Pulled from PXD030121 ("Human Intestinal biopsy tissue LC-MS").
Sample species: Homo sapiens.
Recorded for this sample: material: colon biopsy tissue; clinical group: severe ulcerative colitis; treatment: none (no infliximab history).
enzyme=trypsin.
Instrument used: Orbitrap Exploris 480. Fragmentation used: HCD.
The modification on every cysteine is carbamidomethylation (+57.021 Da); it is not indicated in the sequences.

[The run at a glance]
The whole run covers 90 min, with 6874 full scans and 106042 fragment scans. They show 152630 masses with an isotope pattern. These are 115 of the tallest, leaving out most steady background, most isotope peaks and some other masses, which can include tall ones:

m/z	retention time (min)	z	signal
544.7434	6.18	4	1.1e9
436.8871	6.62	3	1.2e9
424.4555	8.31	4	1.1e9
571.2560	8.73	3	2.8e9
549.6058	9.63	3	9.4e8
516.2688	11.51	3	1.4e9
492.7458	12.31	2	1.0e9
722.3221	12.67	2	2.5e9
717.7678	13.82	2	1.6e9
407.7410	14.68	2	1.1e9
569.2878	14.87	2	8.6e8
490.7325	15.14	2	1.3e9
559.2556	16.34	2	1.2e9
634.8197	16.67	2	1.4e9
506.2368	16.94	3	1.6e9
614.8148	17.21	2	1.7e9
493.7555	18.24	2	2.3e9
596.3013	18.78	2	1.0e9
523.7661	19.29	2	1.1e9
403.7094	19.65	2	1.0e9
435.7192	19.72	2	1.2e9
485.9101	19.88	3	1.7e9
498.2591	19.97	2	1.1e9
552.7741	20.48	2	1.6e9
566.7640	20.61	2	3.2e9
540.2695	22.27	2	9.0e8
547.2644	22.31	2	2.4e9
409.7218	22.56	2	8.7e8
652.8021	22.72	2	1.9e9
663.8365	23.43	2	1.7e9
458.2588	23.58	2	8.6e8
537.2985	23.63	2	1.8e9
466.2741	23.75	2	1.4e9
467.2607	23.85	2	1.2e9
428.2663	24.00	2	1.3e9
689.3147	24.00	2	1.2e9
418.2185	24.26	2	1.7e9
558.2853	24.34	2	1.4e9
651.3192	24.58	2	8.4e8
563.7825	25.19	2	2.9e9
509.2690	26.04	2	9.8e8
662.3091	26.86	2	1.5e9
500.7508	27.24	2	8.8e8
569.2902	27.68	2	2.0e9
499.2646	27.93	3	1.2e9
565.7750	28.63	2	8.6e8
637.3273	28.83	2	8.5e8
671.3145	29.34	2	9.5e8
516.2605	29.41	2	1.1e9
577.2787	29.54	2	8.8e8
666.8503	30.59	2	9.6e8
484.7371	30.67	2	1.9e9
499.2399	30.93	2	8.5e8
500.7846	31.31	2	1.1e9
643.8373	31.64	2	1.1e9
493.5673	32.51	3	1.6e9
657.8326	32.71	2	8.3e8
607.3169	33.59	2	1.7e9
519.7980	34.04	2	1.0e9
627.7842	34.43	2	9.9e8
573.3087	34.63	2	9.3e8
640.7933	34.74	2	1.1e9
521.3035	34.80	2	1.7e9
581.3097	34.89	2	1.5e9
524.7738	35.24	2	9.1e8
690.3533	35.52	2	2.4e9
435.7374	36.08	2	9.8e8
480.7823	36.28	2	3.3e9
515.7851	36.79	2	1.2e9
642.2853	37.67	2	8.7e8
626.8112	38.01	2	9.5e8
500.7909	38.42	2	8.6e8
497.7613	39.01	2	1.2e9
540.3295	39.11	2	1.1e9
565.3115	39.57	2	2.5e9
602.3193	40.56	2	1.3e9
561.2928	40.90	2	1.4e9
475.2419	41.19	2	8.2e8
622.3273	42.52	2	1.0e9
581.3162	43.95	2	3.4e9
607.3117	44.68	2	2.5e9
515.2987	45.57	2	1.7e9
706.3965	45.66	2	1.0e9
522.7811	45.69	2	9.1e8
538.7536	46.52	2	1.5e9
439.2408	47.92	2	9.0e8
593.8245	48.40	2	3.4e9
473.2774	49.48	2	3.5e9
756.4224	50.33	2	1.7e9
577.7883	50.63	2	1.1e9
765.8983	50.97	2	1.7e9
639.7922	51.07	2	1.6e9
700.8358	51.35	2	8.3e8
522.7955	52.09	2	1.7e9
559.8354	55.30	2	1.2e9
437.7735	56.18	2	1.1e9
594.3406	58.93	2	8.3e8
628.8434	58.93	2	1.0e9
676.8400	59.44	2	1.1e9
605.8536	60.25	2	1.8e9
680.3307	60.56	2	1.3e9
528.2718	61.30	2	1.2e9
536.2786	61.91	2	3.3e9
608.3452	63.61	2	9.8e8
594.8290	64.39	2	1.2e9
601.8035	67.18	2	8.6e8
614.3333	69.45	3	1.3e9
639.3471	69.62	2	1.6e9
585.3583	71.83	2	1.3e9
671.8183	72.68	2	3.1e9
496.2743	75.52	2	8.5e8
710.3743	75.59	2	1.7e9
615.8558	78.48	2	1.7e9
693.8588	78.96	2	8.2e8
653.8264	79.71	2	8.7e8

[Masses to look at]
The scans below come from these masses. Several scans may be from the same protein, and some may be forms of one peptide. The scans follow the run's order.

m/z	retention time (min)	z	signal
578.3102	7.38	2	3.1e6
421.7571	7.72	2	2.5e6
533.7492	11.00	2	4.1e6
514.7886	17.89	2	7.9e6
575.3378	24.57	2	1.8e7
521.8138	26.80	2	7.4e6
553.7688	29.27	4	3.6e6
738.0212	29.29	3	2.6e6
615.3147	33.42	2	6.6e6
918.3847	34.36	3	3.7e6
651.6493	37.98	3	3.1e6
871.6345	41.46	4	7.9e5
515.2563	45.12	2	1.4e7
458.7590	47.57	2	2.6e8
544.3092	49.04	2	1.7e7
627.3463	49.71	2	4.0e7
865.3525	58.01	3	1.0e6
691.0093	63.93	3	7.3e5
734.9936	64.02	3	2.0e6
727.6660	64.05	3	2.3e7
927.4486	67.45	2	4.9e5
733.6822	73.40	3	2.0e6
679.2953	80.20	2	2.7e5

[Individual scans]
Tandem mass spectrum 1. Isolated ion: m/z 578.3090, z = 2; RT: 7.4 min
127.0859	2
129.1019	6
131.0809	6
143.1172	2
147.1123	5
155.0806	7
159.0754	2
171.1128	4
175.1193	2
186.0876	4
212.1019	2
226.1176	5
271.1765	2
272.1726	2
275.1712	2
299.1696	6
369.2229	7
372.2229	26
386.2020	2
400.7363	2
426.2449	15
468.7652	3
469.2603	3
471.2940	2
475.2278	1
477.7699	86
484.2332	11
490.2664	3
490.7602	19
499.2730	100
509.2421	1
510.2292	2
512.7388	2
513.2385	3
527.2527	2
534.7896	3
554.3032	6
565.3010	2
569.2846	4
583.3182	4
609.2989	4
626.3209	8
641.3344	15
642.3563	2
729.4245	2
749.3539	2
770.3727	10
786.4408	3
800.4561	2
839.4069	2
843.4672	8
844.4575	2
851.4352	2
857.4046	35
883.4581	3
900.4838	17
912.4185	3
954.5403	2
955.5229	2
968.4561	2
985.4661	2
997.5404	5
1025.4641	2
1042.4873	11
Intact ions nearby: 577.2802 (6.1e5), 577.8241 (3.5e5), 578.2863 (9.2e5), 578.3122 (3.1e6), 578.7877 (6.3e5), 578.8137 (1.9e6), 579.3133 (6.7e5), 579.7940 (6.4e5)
What each peak is: [(147.11, "y1"), (275.17, "y2"), (372.22, "y3"), (471.29, "y4"), (729.42, "y6"), (786.44, "y7"), (843.47, "y8"), (900.48, "y9"), (997.54, "y10"), (499.27, "y10²⁺"), (534.79, "y11²⁺"), (159.08, "b2"), (129.10, "y1-H2O"), (883.46, "y9-NH3"), (490.27, "y10-H2O²⁺"), (490.76, "y10-NH3²⁺"), (131.08, "a2"), (127.09, "int(PG-CO)"), (155.08, "int(PG)"), (212.10, "int(PGG)"), (226.12, "int(PQ)"), (271.18, "int(K[Carbamyl]V)"), (527.25, "int(PGGGSK[Carbamyl])")]
Matches:
- SAPGGGSK[Carbamyl]VPQK | 90%

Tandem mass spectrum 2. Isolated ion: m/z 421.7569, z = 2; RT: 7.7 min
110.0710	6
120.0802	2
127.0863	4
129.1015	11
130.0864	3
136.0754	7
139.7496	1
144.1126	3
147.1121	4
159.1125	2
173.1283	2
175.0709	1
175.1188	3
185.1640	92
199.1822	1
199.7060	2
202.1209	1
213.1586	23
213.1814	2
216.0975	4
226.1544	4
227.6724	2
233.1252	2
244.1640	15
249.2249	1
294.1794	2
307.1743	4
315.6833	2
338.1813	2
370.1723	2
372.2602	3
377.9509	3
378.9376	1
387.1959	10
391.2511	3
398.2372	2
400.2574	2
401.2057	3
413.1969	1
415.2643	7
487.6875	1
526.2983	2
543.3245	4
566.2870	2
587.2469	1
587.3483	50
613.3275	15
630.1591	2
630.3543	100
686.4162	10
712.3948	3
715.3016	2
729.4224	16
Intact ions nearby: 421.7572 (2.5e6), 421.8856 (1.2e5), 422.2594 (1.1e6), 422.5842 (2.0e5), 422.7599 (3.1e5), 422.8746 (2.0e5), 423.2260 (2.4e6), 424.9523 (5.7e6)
What each peak is: [(147.11, "y1"), (244.16, "y2"), (415.26, "y3"), (543.32, "y4"), (630.35, "y5"), (315.68, "y5²⁺"), (729.42, "y6"), (213.16, "b2"), (129.10, "y1-H2O"), (130.09, "y1-NH3"), (226.15, "y2-H2O"), (398.24, "y3-NH3"), (526.30, "y4-NH3"), (613.33, "y5-NH3"), (712.39, "y6-NH3"), (185.16, "a2"), (216.10, "int(SQ)"), (387.20, "int(SQK[Carbamyl])")]
Matches:
- LVSQK[Carbamyl]PK | 90%

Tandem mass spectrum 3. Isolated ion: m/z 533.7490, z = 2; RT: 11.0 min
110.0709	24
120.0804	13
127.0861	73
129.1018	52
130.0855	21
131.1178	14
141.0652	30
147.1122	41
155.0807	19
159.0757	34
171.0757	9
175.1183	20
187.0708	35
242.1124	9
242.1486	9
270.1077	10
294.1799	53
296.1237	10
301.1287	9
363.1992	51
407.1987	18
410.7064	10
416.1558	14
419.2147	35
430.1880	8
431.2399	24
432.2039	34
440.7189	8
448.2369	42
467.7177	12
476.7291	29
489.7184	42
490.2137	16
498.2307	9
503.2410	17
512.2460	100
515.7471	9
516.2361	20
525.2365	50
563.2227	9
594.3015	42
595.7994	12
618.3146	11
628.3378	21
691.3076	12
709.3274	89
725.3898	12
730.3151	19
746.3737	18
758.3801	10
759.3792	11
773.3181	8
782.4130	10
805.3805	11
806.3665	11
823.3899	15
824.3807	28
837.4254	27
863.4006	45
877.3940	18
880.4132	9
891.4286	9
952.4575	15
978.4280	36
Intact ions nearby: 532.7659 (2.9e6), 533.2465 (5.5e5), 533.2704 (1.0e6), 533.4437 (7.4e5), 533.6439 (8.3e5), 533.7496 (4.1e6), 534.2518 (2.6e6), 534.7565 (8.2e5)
What each peak is: [(147.11, "y1"), (294.18, "y2"), (431.24, "y3"), (594.30, "y4"), (709.33, "y5"), (440.72, "y6²⁺"), (498.23, "y7²⁺"), (187.07, "b2"), (773.32, "b6"), (129.10, "y1-H2O"), (130.09, "y1-NH3"), (863.40, "y6-NH3"), (432.20, "y6-NH3²⁺"), (978.43, "y7-NH3"), (489.72, "y7-NH3²⁺"), (159.08, "a2"), (525.24, "precursor-NH3²⁺"), (301.13, "int(YH)"), (416.16, "int(DYH)"), (563.22, "int(DYHF)"), (110.07, "immonium H"), (120.08, "immonium F")]
Matches:
- ADK[Carbamyl]DYHFK | 60%
- [Carbamyl]-ADKDYHFK | 30%
Too few site-determining ions to place the modification firmly.

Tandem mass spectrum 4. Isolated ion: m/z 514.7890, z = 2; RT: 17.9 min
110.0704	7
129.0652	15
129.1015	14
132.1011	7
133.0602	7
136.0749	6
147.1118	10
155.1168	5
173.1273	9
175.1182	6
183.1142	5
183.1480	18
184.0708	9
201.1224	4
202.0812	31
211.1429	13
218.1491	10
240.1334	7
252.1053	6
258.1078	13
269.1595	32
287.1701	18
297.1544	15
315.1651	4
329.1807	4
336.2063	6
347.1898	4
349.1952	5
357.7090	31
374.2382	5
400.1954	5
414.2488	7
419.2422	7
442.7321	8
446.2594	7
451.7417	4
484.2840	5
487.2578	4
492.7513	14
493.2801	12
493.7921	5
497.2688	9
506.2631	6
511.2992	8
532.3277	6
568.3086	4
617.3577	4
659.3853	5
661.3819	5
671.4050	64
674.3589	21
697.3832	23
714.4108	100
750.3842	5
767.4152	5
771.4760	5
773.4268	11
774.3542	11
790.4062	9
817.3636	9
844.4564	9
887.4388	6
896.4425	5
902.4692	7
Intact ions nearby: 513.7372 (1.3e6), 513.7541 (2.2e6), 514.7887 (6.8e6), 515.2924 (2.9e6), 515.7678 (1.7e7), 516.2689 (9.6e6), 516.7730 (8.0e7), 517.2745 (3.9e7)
What each peak is: [(147.11, "y1"), (218.15, "y2"), (347.19, "y3"), (446.26, "y4"), (617.36, "y5"), (714.41, "y6"), (357.71, "y6²⁺"), (414.25, "y7²⁺"), (202.08, "b3"), (315.17, "b4"), (129.10, "y1-H2O"), (201.12, "y2-NH3"), (329.18, "y3-H2O"), (697.38, "y6-NH3"), (349.20, "y6-NH3²⁺"), (184.07, "b3-H2O"), (297.15, "b4-H2O"), (287.17, "a4"), (497.27, "int(PK[Carbamyl]VE)"), (568.31, "int(PK[Carbamyl]VEA)")]
Matches:
- GGSLPK[Carbamyl]VEAK | 90%

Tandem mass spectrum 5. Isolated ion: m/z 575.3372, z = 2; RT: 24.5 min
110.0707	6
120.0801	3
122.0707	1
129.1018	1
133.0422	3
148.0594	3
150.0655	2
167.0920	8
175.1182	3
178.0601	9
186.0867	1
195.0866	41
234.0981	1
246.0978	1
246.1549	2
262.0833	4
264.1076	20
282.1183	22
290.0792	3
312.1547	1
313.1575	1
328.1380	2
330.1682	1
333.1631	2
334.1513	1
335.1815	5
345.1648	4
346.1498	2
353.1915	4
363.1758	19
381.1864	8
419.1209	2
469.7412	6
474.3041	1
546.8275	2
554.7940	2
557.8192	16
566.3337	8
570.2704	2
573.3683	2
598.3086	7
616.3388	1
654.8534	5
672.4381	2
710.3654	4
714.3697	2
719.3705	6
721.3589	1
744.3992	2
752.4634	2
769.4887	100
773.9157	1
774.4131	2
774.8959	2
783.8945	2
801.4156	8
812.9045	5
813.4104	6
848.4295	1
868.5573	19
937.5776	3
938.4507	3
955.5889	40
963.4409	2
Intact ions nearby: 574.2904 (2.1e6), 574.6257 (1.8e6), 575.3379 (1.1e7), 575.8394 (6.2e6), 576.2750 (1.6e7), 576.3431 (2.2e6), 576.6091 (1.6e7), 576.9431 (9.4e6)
What each peak is: [(175.12, "y1"), (474.30, "y4"), (573.37, "y5"), (672.44, "y6"), (769.49, "y7"), (868.56, "y8"), (955.59, "y9"), (546.83, "y10²⁺"), (195.09, "b2"), (282.12, "b3"), (381.19, "b4"), (752.46, "y7-NH3"), (937.58, "y9-H2O"), (264.11, "b3-H2O"), (363.18, "b4-H2O"), (167.09, "a2"), (353.19, "a4"), (566.33, "precursor-H2O²⁺"), (110.07, "immonium H")]
Matches:
- GHSVPVVTVVR | 99%

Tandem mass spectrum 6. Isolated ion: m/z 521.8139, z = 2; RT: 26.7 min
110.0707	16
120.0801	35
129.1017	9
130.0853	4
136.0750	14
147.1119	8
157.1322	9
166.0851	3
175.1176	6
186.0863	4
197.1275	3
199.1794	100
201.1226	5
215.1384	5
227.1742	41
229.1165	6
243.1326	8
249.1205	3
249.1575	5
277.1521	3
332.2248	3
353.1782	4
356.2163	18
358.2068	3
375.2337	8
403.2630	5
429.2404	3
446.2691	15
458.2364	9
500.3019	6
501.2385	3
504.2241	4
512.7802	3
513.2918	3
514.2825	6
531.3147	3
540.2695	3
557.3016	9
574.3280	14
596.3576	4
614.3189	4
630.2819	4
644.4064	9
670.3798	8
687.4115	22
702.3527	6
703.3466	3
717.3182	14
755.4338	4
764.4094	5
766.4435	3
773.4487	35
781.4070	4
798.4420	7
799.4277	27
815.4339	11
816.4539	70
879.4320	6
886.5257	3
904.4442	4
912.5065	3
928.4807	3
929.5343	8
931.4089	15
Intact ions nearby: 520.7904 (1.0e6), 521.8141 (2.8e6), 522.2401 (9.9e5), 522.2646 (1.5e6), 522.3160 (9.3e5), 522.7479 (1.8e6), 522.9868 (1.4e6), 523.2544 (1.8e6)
What each peak is: [(147.11, "y1"), (375.23, "y3"), (446.27, "y4"), (574.33, "y5"), (687.41, "y6"), (816.45, "y7"), (929.53, "y8"), (227.17, "b2"), (356.22, "b3"), (129.10, "y1-H2O"), (130.09, "y1-NH3"), (358.21, "y3-NH3"), (429.24, "y4-NH3"), (557.30, "y5-NH3"), (670.38, "y6-NH3"), (798.44, "y7-H2O"), (799.43, "y7-NH3"), (912.51, "y8-NH3"), (199.18, "a2"), (215.14, "int(IE-CO)"), (243.13, "int(IE)")]
Matches:
- LIELQAGK[Carbamyl]K | 90%

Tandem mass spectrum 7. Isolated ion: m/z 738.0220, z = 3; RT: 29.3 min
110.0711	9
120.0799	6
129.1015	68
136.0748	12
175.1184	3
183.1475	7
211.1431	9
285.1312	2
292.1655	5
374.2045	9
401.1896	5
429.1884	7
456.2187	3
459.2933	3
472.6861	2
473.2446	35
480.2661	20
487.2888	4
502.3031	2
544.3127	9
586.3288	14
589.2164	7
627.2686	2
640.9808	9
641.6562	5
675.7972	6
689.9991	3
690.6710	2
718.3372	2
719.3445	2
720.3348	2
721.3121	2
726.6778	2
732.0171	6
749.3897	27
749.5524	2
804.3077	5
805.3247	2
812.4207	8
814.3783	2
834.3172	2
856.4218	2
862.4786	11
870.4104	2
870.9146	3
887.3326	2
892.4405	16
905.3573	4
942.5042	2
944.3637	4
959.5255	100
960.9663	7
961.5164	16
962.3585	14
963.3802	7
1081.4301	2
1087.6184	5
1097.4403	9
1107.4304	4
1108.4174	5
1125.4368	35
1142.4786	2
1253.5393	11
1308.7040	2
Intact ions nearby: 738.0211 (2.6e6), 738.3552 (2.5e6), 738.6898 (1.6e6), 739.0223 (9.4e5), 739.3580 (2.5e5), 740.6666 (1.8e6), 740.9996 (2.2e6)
What each peak is: [(175.12, "y1"), (473.24, "y4"), (586.33, "y5"), (749.39, "y6"), (862.48, "y7"), (959.53, "y8"), (480.27, "y8²⁺"), (1087.62, "y9"), (544.31, "y9²⁺"), (812.42, "y14²⁺"), (892.44, "y15²⁺"), (960.97, "y16²⁺"), (640.98, "y16³⁺"), (690.00, "y17³⁺"), (429.19, "b4"), (589.22, "b5"), (804.31, "b7"), (905.36, "b8"), (1125.44, "b10"), (1253.54, "b11"), (627.27, "b11²⁺"), (675.80, "b12²⁺"), (870.41, "b15²⁺"), (456.22, "y4-NH3"), (942.50, "y8-NH3"), (887.33, "b8-H2O"), (944.36, "b9-H2O"), (472.69, "b9-H2O²⁺"), (1107.43, "b10-H2O"), (1108.42, "b10-NH3"), (401.19, "a4"), (1097.44, "a10"), (732.02, "precursor-H2O³⁺"), (183.15, "int(PL-CO)"), (211.14, "int(PL)"), (285.13, "int(FH)"), (292.17, "int(YK)"), (374.20, "int(PLY)"), (487.29, "int(PLYI)"), (502.30, "int(YKPL)"), (110.07, "immonium H"), (120.08, "immonium F"), (136.07, "immonium Y"), (870.91, "b15²⁺+i")]
Matches:
- GSFHCTNTGYKPLYIPSNR | 99%

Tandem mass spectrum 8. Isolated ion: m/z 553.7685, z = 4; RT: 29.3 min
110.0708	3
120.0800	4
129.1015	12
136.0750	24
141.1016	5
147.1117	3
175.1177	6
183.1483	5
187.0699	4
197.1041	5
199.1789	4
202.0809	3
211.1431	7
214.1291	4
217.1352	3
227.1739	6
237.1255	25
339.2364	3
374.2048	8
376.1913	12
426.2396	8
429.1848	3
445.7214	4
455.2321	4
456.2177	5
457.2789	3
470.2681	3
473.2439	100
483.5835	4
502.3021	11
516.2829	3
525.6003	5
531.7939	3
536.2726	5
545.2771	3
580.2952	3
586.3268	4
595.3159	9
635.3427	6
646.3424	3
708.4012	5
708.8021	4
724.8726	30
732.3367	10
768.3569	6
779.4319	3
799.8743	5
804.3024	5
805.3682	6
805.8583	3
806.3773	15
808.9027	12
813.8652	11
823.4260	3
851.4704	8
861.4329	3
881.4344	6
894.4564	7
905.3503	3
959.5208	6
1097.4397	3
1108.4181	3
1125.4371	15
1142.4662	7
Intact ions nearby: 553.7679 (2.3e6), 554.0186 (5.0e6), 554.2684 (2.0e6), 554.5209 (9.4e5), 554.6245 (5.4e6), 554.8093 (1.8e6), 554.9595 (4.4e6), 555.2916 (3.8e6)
Same neutral mass as scan 7, at another charge and at about the same time. Recurring here: that scan's b4, b7, b8, b10, y1, y4, y5 and y8.
What each peak is: [(175.12, "y1"), (376.19, "y3"), (473.24, "y4"), (237.13, "y4²⁺"), (586.33, "y5"), (959.52, "y8"), (429.18, "b4"), (804.30, "b7"), (905.35, "b8"), (1125.44, "b10"), (732.34, "b13²⁺"), (813.87, "b14²⁺"), (455.23, "y4-H2O"), (456.22, "y4-NH3"), (1097.44, "a10"), (183.15, "int(PL-CO)"), (202.08, "int(SN)"), (211.14, "int(PL)"), (339.24, "int(KPL)"), (374.20, "int(PLY)"), (502.30, "int(YKPL)"), (110.07, "immonium H"), (120.08, "immonium F"), (136.08, "immonium Y")]
Matches:
- GSFHCTNTGYKPLYIPSNR | 99%

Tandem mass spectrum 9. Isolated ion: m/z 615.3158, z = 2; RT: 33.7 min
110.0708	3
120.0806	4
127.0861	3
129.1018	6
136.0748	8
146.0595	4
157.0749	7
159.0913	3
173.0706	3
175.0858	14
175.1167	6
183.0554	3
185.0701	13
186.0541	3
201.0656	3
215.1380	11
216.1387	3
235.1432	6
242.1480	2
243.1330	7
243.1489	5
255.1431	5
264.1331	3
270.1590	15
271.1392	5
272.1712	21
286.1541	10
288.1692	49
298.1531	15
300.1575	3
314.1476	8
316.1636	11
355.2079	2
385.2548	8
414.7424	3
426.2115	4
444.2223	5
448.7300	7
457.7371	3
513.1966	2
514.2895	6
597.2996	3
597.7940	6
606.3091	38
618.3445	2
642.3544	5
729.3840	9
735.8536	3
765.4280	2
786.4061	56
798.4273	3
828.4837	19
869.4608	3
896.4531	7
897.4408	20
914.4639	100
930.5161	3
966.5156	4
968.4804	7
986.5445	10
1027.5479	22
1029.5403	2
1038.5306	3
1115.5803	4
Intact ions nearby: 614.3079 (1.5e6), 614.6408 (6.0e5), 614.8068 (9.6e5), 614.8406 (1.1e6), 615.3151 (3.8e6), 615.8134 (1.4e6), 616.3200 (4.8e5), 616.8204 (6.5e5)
What each peak is: nothing assigned
Matches: no reliable match

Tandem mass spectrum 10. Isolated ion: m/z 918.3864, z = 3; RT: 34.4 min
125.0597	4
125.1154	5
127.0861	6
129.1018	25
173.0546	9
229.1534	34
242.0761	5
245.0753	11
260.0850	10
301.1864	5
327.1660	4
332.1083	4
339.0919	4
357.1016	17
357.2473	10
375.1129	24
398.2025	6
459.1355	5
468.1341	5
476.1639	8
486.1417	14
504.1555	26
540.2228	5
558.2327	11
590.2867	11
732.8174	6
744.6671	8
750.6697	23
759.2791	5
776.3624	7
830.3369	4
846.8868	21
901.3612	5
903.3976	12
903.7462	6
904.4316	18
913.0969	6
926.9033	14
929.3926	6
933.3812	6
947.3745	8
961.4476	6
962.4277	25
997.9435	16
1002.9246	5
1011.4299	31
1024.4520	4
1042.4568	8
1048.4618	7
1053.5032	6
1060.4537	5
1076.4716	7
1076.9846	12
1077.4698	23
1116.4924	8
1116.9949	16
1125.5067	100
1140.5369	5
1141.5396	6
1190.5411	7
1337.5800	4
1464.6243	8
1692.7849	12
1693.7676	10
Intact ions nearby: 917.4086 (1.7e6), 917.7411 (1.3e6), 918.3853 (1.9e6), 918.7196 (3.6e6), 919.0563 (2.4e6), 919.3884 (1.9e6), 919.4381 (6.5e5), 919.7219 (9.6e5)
What each peak is: [(229.15, "y2"), (357.25, "y3"), (1053.50, "y9"), (1190.54, "y10"), (1692.78, "y15"), (846.89, "y15²⁺"), (926.90, "y16²⁺"), (962.43, "y17²⁺"), (997.94, "y18²⁺"), (1048.46, "y19²⁺"), (1076.98, "y20²⁺"), (1125.51, "y21²⁺"), (173.05, "b2"), (260.09, "b3"), (375.11, "b4"), (504.16, "b5"), (759.28, "b8"), (901.36, "b10"), (1116.49, "y21-H2O²⁺"), (1116.99, "y21-NH3²⁺"), (242.08, "b3-H2O"), (357.10, "b4-H2O"), (486.14, "b5-H2O"), (476.16, "a5"), (245.08, "int(DE)"), (327.17, "int(PGTA)"), (332.11, "int(SDE)"), (398.20, "int(PGTAA)"), (558.23, "int(PGTAAC)")]
Matches:
- DGSDEPGTAACPNGSFHCTNTGYKPL | 99%

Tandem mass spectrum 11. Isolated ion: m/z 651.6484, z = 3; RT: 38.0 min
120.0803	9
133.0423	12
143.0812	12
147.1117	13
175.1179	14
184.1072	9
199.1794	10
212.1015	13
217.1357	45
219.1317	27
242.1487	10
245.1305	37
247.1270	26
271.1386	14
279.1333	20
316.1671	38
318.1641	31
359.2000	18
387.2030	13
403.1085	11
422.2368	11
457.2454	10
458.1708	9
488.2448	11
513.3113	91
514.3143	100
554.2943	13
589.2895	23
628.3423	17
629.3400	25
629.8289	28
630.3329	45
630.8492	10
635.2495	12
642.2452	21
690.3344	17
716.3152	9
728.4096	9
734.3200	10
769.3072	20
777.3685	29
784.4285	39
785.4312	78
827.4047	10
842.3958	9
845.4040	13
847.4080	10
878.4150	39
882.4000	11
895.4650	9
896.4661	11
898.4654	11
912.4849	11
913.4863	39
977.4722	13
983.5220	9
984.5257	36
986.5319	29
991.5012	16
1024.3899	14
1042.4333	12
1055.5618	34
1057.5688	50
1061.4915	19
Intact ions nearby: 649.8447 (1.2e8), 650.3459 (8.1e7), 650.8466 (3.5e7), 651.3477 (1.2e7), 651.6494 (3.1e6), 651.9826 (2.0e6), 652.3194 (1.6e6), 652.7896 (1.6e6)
What each peak is: [(175.12, "y1"), (359.20, "y3"), (488.24, "y4"), (589.29, "y5"), (690.33, "y6"), (777.37, "y7"), (878.42, "y8"), (977.47, "y9"), (387.20, "b3"), (845.40, "b7"), (827.40, "b7-H2O"), (199.18, "a2"), (133.04, "immonium C(cam)")]
Matches:
- LLCGK[Carbamyl]ETMVTSTTEPSR | 35%

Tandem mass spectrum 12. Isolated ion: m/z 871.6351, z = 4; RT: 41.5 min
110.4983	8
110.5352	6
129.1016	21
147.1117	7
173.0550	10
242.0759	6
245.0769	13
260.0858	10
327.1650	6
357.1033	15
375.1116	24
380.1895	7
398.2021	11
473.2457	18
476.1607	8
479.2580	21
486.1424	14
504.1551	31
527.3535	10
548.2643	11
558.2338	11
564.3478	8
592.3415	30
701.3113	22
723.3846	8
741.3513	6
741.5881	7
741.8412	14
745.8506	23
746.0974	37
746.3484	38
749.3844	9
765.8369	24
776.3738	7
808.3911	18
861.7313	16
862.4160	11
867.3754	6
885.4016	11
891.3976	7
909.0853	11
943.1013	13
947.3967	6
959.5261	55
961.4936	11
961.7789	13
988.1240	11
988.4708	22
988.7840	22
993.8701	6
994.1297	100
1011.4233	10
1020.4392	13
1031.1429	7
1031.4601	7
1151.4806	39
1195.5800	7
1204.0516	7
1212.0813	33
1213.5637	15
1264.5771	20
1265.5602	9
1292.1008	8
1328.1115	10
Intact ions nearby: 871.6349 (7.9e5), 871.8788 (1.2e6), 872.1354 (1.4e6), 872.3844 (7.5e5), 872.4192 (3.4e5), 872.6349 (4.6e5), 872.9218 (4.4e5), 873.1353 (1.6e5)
Compared with scan 10, the neutral mass is about 730.37 Da heavier. Shared peaks include that scan's b2, b3, b4 and b5. Moved by the same mass, divided by the ion's charge: scan 10's y2 to 959.53 (y8 here), y15²⁺ to 1212.08 (y21²⁺ here), y16²⁺ to 1292.10 (y22²⁺ here).
What each peak is: [(473.25, "y4"), (749.38, "y6"), (959.53, "y8"), (1212.08, "y21²⁺"), (808.39, "y21³⁺"), (1292.10, "y22²⁺"), (861.73, "y22³⁺"), (885.40, "y23³⁺"), (909.09, "y24³⁺"), (961.78, "y26³⁺"), (994.13, "y27³⁺"), (173.06, "b2"), (260.09, "b3"), (375.11, "b4"), (504.16, "b5"), (242.08, "b3-H2O"), (357.10, "b4-H2O"), (486.14, "b5-H2O"), (476.16, "a5"), (867.38, "precursor-NH3⁴⁺"), (327.17, "int(PGTA)"), (398.20, "int(PGTAA)"), (558.23, "int(PGTAAC)")]
Matches:
- DGSDEPGTAACPNGSFHCTNTGYKPLYIPSNR | 90%
Probably mixed in: VIEHIMEDLDTNADK/2 at m/z 871.92, with y1 147.11, b4 479.26, y5 548.26, b5 592.34, b6 723.38, y7 776.37, y8 891.40, y9 1020.44, y10 1151.48

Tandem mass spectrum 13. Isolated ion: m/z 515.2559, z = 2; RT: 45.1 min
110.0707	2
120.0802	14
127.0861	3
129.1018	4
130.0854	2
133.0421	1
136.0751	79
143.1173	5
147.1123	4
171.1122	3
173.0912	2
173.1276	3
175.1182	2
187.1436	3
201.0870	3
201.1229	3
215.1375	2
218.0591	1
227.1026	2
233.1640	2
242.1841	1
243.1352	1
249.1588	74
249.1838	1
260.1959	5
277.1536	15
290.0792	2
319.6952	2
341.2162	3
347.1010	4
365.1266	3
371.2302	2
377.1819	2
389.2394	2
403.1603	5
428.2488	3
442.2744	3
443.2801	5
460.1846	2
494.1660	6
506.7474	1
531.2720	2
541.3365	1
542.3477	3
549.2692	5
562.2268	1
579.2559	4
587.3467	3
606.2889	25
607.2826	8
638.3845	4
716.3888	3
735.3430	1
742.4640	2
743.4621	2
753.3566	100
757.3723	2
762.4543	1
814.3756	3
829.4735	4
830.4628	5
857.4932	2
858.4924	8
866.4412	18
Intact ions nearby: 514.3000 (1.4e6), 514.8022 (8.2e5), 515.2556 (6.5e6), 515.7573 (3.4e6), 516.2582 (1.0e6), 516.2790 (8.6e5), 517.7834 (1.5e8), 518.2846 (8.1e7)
What each peak is: [(147.11, "y1"), (260.20, "y2"), (389.24, "y3"), (549.27, "y4"), (606.29, "y5"), (753.36, "y6"), (377.18, "y6²⁺"), (866.44, "y7"), (277.15, "b2"), (129.10, "y1-H2O"), (130.09, "y1-NH3"), (242.18, "y2-H2O"), (371.23, "y3-H2O"), (735.34, "y6-H2O"), (249.16, "a2"), (506.75, "precursor-NH3²⁺"), (215.14, "int(EL-CO)"), (218.06, "int(GC)"), (243.14, "int(EL)"), (290.08, "int(CE)"), (347.10, "int(GCE)"), (365.13, "int(FGC)"), (403.16, "int(CEL)"), (460.18, "int(GCEL)"), (494.17, "int(FGCE)"), (120.08, "immonium F"), (133.04, "immonium C(cam)"), (136.08, "immonium Y")]
Matches:
- YLFGCELK | 99%

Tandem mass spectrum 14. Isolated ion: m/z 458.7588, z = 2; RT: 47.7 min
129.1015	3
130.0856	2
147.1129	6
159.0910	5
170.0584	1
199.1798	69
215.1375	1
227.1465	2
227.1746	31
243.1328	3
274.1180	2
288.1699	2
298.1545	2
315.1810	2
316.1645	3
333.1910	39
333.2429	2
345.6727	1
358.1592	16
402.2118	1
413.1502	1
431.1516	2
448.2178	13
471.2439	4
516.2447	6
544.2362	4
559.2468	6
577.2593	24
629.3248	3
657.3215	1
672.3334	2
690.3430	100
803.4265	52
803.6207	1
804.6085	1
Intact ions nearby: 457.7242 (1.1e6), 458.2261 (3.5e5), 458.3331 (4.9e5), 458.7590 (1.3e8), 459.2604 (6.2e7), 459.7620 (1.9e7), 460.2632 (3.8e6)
What each peak is: [(147.11, "y1"), (333.19, "y2"), (448.22, "y3"), (577.26, "y4"), (690.34, "y5"), (345.67, "y5²⁺"), (803.43, "y6"), (227.17, "b2"), (129.10, "y1-H2O"), (130.09, "y1-NH3"), (315.18, "y2-H2O"), (316.16, "y2-NH3"), (559.25, "y4-H2O"), (672.33, "y5-H2O"), (199.18, "a2"), (215.14, "int(IE-CO)"), (243.13, "int(IE)"), (358.16, "int(IED)"), (431.15, "int(EDW)"), (471.24, "int(LIED)"), (544.24, "int(IEDW)"), (159.09, "immonium W")]
Matches:
- ILIEDWK | 99%

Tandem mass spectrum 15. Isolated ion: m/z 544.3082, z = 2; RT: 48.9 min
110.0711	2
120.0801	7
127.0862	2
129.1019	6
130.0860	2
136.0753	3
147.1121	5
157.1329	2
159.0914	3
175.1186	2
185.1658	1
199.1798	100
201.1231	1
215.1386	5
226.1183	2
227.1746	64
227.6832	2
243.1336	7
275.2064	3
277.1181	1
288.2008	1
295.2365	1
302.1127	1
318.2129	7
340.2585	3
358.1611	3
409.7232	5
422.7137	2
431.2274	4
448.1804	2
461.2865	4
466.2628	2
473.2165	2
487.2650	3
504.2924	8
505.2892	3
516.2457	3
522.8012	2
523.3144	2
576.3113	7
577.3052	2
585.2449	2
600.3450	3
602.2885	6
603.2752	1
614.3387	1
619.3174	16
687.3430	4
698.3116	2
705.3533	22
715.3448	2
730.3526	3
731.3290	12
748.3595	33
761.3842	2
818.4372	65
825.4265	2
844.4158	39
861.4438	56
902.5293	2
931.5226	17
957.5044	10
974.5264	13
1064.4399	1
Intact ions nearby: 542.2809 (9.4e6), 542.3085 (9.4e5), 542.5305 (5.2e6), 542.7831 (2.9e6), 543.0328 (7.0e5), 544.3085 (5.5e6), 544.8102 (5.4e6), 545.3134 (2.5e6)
Compared with scan 14, the neutral mass is about 171.10 Da heavier. Recurring here: scan 14's b2 and y1. Moved by the same mass, divided by the ion's charge: scan 14's y2 to 504.29 (y3 here), y3 to 619.32 (y4 here), y4 to 748.36 (y5 here), y5 to 861.44 (y6 here), y5²⁺ to 431.23 (y6²⁺ here).
What each peak is: [(147.11, "y1"), (318.21, "y2"), (504.29, "y3"), (619.32, "y4"), (748.36, "y5"), (861.44, "y6"), (431.23, "y6²⁺"), (974.53, "y7"), (227.17, "b2"), (340.26, "b3"), (129.10, "y1-H2O"), (130.09, "y1-NH3"), (487.27, "y3-NH3"), (602.29, "y4-NH3"), (730.35, "y5-H2O"), (731.33, "y5-NH3"), (844.42, "y6-NH3"), (422.71, "y6-NH3²⁺"), (957.50, "y7-NH3"), (199.18, "a2"), (215.14, "int(IE-CO)"), (243.13, "int(IE)"), (302.11, "int(DW)"), (358.16, "int(IED)"), (473.22, "int(DWK[Carbamyl])"), (159.09, "immonium W")]
Matches:
- ILIEDWK[Carbamyl]K | 90%

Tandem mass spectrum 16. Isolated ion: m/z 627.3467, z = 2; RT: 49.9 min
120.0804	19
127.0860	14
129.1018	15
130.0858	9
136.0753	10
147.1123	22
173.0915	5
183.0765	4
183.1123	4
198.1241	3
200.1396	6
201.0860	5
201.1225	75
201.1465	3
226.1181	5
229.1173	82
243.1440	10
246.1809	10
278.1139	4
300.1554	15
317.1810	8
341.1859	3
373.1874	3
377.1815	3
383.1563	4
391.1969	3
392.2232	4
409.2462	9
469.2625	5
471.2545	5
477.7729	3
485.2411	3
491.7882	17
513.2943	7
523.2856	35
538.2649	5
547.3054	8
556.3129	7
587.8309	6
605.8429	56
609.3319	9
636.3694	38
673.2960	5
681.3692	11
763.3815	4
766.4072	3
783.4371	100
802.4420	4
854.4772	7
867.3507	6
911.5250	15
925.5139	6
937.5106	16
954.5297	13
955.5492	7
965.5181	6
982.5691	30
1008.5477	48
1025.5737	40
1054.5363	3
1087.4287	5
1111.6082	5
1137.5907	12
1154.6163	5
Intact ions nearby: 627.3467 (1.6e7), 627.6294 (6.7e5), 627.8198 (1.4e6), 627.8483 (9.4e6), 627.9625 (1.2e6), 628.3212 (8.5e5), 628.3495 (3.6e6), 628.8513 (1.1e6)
What each peak is: [(147.11, "y1"), (246.18, "y2"), (409.25, "y3"), (523.29, "y4"), (636.37, "y5"), (783.44, "y6"), (392.22, "y6²⁺"), (954.53, "y7"), (477.77, "y7²⁺"), (1025.57, "y8"), (513.29, "y8²⁺"), (1154.62, "y9"), (229.12, "b2"), (300.16, "b3"), (471.25, "b4"), (129.10, "y1-H2O"), (130.09, "y1-NH3"), (766.41, "y6-NH3"), (937.51, "y7-NH3"), (469.26, "y7-NH3²⁺"), (1008.55, "y8-NH3"), (1137.59, "y9-NH3"), (201.12, "a2"), (173.09, "int(EA-CO)"), (183.08, "int(EA-H2O)"), (201.09, "int(EA)"), (243.14, "int(AK[Carbamyl])"), (278.11, "int(NY)"), (377.18, "int(NYV)"), (391.20, "int(INY)"), (538.26, "int(FINY)"), (120.08, "immonium F"), (136.08, "immonium Y")]
Matches:
- VEAK[Carbamyl]FINYVK | 90%

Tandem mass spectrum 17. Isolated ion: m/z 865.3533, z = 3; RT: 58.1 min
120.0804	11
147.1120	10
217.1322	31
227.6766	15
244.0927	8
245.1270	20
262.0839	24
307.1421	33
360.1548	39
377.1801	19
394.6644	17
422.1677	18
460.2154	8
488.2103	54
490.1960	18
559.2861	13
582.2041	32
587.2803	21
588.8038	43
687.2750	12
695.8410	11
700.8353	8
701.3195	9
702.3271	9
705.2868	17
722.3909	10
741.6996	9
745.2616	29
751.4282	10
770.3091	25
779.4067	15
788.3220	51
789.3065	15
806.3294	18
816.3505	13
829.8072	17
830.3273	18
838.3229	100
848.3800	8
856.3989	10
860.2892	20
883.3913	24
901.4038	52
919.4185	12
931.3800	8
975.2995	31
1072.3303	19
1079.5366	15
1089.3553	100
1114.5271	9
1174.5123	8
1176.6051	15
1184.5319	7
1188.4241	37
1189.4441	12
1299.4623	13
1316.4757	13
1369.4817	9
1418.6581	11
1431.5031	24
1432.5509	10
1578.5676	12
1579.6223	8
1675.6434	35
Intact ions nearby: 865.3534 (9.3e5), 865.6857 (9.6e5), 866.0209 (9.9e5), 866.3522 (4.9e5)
What each peak is: [(147.11, "y1"), (307.14, "y2"), (422.17, "y3"), (582.20, "y4"), (745.26, "y5"), (860.29, "y6"), (975.30, "y7"), (1089.36, "y8"), (1188.42, "y9"), (1316.48, "y10"), (1431.50, "y11"), (1578.57, "y12"), (1675.64, "y13"), (838.32, "y13²⁺"), (262.08, "b2"), (490.20, "b4"), (705.29, "b7"), (806.33, "b8"), (919.42, "b9"), (1072.33, "y8-NH3"), (1299.46, "y10-NH3"), (829.81, "y13-NH3²⁺"), (687.28, "b7-H2O"), (788.32, "b8-H2O"), (901.40, "b9-H2O"), (217.13, "int(PF-CO)"), (244.09, "int(DQ)"), (245.13, "int(PF)"), (360.15, "int(PFD)"), (488.21, "int(PFDQ)"), (587.28, "int(PFDQV)"), (701.32, "int(PFDQVN)"), (120.08, "immonium F")]
Matches:
- TCLDGSATIPFDQVNDDYCDCK | 99%

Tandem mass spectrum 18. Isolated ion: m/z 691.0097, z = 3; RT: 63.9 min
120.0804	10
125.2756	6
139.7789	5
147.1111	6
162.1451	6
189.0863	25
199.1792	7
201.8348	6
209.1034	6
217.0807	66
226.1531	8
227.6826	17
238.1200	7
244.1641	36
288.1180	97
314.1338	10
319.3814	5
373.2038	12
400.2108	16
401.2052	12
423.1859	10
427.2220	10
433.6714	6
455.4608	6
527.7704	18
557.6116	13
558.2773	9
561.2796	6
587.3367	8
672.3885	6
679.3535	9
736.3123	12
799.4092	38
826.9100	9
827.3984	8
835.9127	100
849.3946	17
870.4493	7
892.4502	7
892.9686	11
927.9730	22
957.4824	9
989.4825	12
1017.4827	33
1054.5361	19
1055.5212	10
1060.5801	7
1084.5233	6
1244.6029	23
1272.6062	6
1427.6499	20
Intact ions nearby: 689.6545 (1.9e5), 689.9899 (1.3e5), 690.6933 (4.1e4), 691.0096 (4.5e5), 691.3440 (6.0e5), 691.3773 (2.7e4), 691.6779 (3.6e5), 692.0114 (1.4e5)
What each peak is: [(147.11, "y1"), (244.16, "y2"), (373.20, "y3"), (587.34, "y5"), (799.41, "y7"), (400.21, "y7²⁺"), (870.45, "y8"), (957.48, "y9"), (1054.54, "y10"), (527.77, "y10²⁺"), (835.91, "y16²⁺"), (892.45, "y17²⁺"), (927.97, "y18²⁺"), (217.08, "b2"), (288.12, "b3"), (401.21, "b4"), (736.31, "b7"), (849.39, "b8"), (1017.48, "b10"), (1272.61, "b13"), (226.15, "y2-H2O"), (427.22, "y8-NH3²⁺"), (826.91, "y16-H2O²⁺"), (827.40, "y16-NH3²⁺"), (189.09, "a2"), (989.48, "a10"), (1244.60, "a13")]
Matches:
- SEALPTDLPAPSAPDLTEPK + a sodium ion in place of a proton (+21.982 Da) (site open) | 90%

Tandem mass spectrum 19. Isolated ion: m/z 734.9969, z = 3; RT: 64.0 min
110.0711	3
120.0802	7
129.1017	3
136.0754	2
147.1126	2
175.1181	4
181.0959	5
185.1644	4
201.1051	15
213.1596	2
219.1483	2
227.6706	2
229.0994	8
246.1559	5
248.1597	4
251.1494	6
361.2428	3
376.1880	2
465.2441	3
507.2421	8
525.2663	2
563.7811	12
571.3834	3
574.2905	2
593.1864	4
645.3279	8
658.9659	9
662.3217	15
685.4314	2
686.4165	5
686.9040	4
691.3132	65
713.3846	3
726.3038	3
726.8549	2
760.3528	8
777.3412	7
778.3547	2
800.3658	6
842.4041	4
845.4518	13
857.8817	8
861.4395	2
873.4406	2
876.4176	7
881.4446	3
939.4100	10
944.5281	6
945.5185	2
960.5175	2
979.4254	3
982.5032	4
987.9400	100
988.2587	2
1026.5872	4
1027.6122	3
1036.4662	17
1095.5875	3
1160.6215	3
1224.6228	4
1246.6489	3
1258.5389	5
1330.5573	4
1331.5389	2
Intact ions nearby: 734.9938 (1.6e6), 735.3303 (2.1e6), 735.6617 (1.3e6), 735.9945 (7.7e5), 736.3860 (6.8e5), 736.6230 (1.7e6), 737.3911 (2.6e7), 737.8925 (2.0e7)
What each peak is: [(175.12, "y1"), (246.16, "y2"), (574.29, "y5"), (645.33, "y6"), (760.35, "y7"), (873.44, "y8"), (800.37, "y14²⁺"), (857.88, "y15²⁺"), (939.41, "y16²⁺"), (987.94, "y17²⁺"), (658.97, "y17³⁺"), (1036.47, "y18²⁺"), (691.31, "y18³⁺"), (229.10, "b2"), (979.43, "y17-NH3²⁺"), (201.11, "a2"), (376.19, "int(FID)"), (120.08, "immonium F"), (136.08, "immonium Y")]
Matches:
- MPPYDEQTQAFIDAAQEAR plus a sodium ion in place of a proton (+21.982 Da), site not determined | 90%

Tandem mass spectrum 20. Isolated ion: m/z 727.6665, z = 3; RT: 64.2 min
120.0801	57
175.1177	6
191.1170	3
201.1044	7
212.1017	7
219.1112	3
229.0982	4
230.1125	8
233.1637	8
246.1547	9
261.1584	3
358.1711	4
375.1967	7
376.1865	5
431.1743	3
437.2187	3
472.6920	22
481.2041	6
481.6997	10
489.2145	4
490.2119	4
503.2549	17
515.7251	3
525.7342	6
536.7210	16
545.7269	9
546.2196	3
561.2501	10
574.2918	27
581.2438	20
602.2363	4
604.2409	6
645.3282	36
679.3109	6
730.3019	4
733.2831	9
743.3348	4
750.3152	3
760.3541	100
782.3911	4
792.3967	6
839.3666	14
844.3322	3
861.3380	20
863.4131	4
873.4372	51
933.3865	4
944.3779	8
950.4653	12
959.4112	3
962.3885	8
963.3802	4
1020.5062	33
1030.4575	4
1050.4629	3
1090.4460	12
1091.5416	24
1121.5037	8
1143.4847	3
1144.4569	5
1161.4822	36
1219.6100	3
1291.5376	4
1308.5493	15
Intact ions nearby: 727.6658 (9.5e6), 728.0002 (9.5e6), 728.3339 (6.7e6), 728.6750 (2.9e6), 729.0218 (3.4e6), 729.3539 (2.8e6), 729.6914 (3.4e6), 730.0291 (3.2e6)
Relative to scan 19, the neutral mass is about 21.99 Da lighter. The peaks in common include that scan's b2, y1, y2, y5, y6, y7 and y8.
What each peak is: [(175.12, "y1"), (246.15, "y2"), (375.20, "y3"), (503.25, "y4"), (574.29, "y5"), (645.33, "y6"), (760.35, "y7"), (873.44, "y8"), (437.22, "y8²⁺"), (1020.51, "y9"), (1091.54, "y10"), (1219.61, "y11"), (229.10, "b2"), (489.21, "b4"), (604.24, "b5"), (733.28, "b6"), (861.34, "b7"), (962.39, "b8"), (1090.45, "b9"), (1161.48, "b10"), (1308.55, "b11"), (358.17, "y3-NH3"), (743.33, "y7-NH3"), (944.38, "b8-H2O"), (1144.46, "b10-NH3"), (201.10, "a2"), (191.12, "int(AF-CO)"), (212.10, "int(QT-H2O)"), (219.11, "int(AF)"), (230.11, "int(QT)"), (233.16, "int(FI-CO)"), (261.16, "int(FI)"), (376.19, "int(FID)"), (730.30, "int(PPYDEQ)"), (120.08, "immonium F")]
Matches:
- MPPYDEQTQAFIDAAQEAR | 95%

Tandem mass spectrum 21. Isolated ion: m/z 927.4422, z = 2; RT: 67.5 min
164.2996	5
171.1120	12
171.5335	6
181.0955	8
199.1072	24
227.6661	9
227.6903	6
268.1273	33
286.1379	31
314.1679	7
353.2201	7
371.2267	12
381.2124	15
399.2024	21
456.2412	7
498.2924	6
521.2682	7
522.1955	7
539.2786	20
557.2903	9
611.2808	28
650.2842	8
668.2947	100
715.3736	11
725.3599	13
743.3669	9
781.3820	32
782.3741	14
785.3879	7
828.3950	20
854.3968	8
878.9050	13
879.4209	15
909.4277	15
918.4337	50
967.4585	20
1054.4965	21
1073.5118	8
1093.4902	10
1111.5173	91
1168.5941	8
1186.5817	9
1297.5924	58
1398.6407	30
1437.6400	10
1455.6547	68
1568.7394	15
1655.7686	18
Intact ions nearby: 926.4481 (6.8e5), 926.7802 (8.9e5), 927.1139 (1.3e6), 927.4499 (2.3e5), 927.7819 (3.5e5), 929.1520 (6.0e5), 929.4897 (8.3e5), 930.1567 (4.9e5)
What each peak is: [(399.20, "y3"), (611.28, "y5"), (668.29, "y6"), (781.38, "y7"), (967.46, "y8"), (1054.50, "y9"), (1111.52, "y10"), (1297.59, "y11"), (1398.64, "y12"), (1455.65, "y13"), (1568.74, "y14"), (1655.77, "y15"), (828.40, "y15²⁺"), (878.91, "y16²⁺"), (199.11, "b2"), (286.14, "b3"), (456.24, "b5"), (557.29, "b6"), (743.37, "b7"), (1073.51, "b10"), (1186.58, "b11"), (854.40, "b16²⁺"), (650.28, "y6-H2O"), (1093.49, "y10-H2O"), (1437.64, "y13-H2O"), (181.10, "b2-H2O"), (268.13, "b3-H2O"), (381.21, "b4-H2O"), (539.28, "b6-H2O"), (725.36, "b7-H2O"), (782.37, "b8-H2O"), (1168.59, "b11-H2O"), (171.11, "a2"), (715.37, "a7"), (918.43, "precursor-H2O²⁺")]
Matches:
- PTSLGTWGSWIGPDHDK | 99%

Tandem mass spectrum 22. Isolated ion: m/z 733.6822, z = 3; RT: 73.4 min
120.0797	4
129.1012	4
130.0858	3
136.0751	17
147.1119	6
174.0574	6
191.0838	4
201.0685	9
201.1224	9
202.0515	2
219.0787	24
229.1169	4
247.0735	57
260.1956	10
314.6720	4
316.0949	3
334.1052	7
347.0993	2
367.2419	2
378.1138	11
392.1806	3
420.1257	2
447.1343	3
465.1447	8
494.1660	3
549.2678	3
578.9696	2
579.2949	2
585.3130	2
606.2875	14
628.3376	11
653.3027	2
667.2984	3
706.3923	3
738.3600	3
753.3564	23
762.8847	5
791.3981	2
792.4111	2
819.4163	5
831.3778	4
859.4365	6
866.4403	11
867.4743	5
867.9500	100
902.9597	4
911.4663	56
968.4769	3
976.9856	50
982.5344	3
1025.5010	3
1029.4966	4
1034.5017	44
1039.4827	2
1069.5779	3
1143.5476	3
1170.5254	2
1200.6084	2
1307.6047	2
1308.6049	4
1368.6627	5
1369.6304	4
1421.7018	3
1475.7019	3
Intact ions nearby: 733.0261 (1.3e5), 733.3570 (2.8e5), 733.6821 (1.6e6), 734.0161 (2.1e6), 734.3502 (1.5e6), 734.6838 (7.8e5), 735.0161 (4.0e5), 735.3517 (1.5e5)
Relative to scan 13, the neutral mass is about 1169.53 Da heavier. The peaks in common include scan 13's y1, y2, y4, y5, y6 and y7.
What each peak is: [(147.11, "y1"), (260.20, "y2"), (549.27, "y4"), (606.29, "y5"), (753.36, "y6"), (866.44, "y7"), (1029.50, "y8"), (1143.55, "y9"), (1368.66, "y11"), (762.88, "y12²⁺"), (819.42, "y13²⁺"), (867.95, "y14²⁺"), (911.47, "y15²⁺"), (976.99, "y16²⁺"), (1034.50, "y17²⁺"), (247.07, "b2"), (378.11, "b3"), (465.14, "b4"), (831.38, "b7"), (1170.53, "b10"), (667.30, "b11²⁺"), (129.10, "y1-H2O"), (130.09, "y1-NH3"), (859.44, "y14-NH3²⁺"), (902.96, "y15-NH3²⁺"), (968.48, "y16-NH3²⁺"), (1025.50, "y17-H2O²⁺"), (447.13, "b4-H2O"), (219.08, "a2"), (316.09, "int(DMS-H2O)"), (334.11, "int(DMS)"), (347.10, "int(GCE)"), (367.24, "int(PLR)"), (494.17, "int(FGCE)"), (706.39, "int(PLRPQN)"), (120.08, "immonium F"), (136.08, "immonium Y")]
Matches:
- MDMSPLRPQNYLFGCELK | 99%

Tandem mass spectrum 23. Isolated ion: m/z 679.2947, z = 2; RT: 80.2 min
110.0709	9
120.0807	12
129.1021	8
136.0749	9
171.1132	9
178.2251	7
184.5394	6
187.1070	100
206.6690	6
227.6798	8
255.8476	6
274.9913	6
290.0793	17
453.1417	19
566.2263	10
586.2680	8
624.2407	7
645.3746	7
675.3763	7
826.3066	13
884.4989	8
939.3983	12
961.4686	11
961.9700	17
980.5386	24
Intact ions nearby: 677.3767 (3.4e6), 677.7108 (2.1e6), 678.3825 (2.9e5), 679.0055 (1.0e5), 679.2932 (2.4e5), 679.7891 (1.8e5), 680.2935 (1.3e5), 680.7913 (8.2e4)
What each peak is: [(187.11, "y2"), (290.08, "b2"), (453.14, "b3"), (566.23, "b4"), (826.31, "b6"), (939.40, "b7"), (136.07, "immonium Y")]
Matches:
- CEYLMELMTPA | 99%

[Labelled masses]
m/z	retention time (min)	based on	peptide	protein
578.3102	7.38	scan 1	SAPGGGSK[Carbamyl]VPQK	NPM1
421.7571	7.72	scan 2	LVSQK[Carbamyl]PK	PRKCSH
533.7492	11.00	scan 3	ADK[Carbamyl]DYHFK (site uncertain)	NPM1
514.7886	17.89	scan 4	GGSLPK[Carbamyl]VEAK	NPM1
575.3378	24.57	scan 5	GHSVPVVTVVR	HTATIP2
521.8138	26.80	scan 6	LIELQAGK[Carbamyl]K	PRKCSH
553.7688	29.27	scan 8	GSFHCTNTGYKPLYIPSNR	PRKCSH
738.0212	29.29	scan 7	GSFHCTNTGYKPLYIPSNR	PRKCSH
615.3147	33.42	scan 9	not assigned	-
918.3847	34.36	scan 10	DGSDEPGTAACPNGSFHCTNTGYKPL	PRKCSH
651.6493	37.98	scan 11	LLCGK[Carbamyl]ETMVTSTTEPSR (only a guess)	PRKCSH, if the peptide is right
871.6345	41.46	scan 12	DGSDEPGTAACPNGSFHCTNTGYKPLYIPSNR	PRKCSH
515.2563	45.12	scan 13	YLFGCELK	NPM1
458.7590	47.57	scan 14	ILIEDWK	PRKCSH
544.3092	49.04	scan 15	ILIEDWK[Carbamyl]K	PRKCSH
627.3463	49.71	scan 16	VEAK[Carbamyl]FINYVK	NPM1
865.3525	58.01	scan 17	TCLDGSATIPFDQVNDDYCDCK	PRKCSH
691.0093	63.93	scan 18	SEALPTDLPAPSAPDLTEPK with a sodium ion in place of a proton (+21.982 Da); the site is not settled	PRKCSH
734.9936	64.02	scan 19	MPPYDEQTQAFIDAAQEAR + a sodium ion in place of a proton (+21.982 Da) (site open)	PRKCSH
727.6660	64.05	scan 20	MPPYDEQTQAFIDAAQEAR	PRKCSH
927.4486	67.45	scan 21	PTSLGTWGSWIGPDHDK	PRKCSH
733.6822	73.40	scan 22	MDMSPLRPQNYLFGCELK	NPM1
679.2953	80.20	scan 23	CEYLMELMTPA	PRKCSH

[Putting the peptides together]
- Scans 1, 3, 4, 13, 16 and 22: 6 peptides of Nucleophosmin (NPM1, P06748). These scans cover residues 7-32, 143-154 and 258-273 of its 294 residues.
- Scans 2, 6, 7, 8, 10, 12, 14, 15, 17, 18, 19, 20, 21 and 23: 12 peptides of Glucosidase 2 subunit beta (PRKCSH, P14314). These scans cover residues 38-91, 143-150, 159-167, 282-301, 356-374, 432-438, 443-459 and 500-510 of its 528 residues. Scan 11 may belong here too.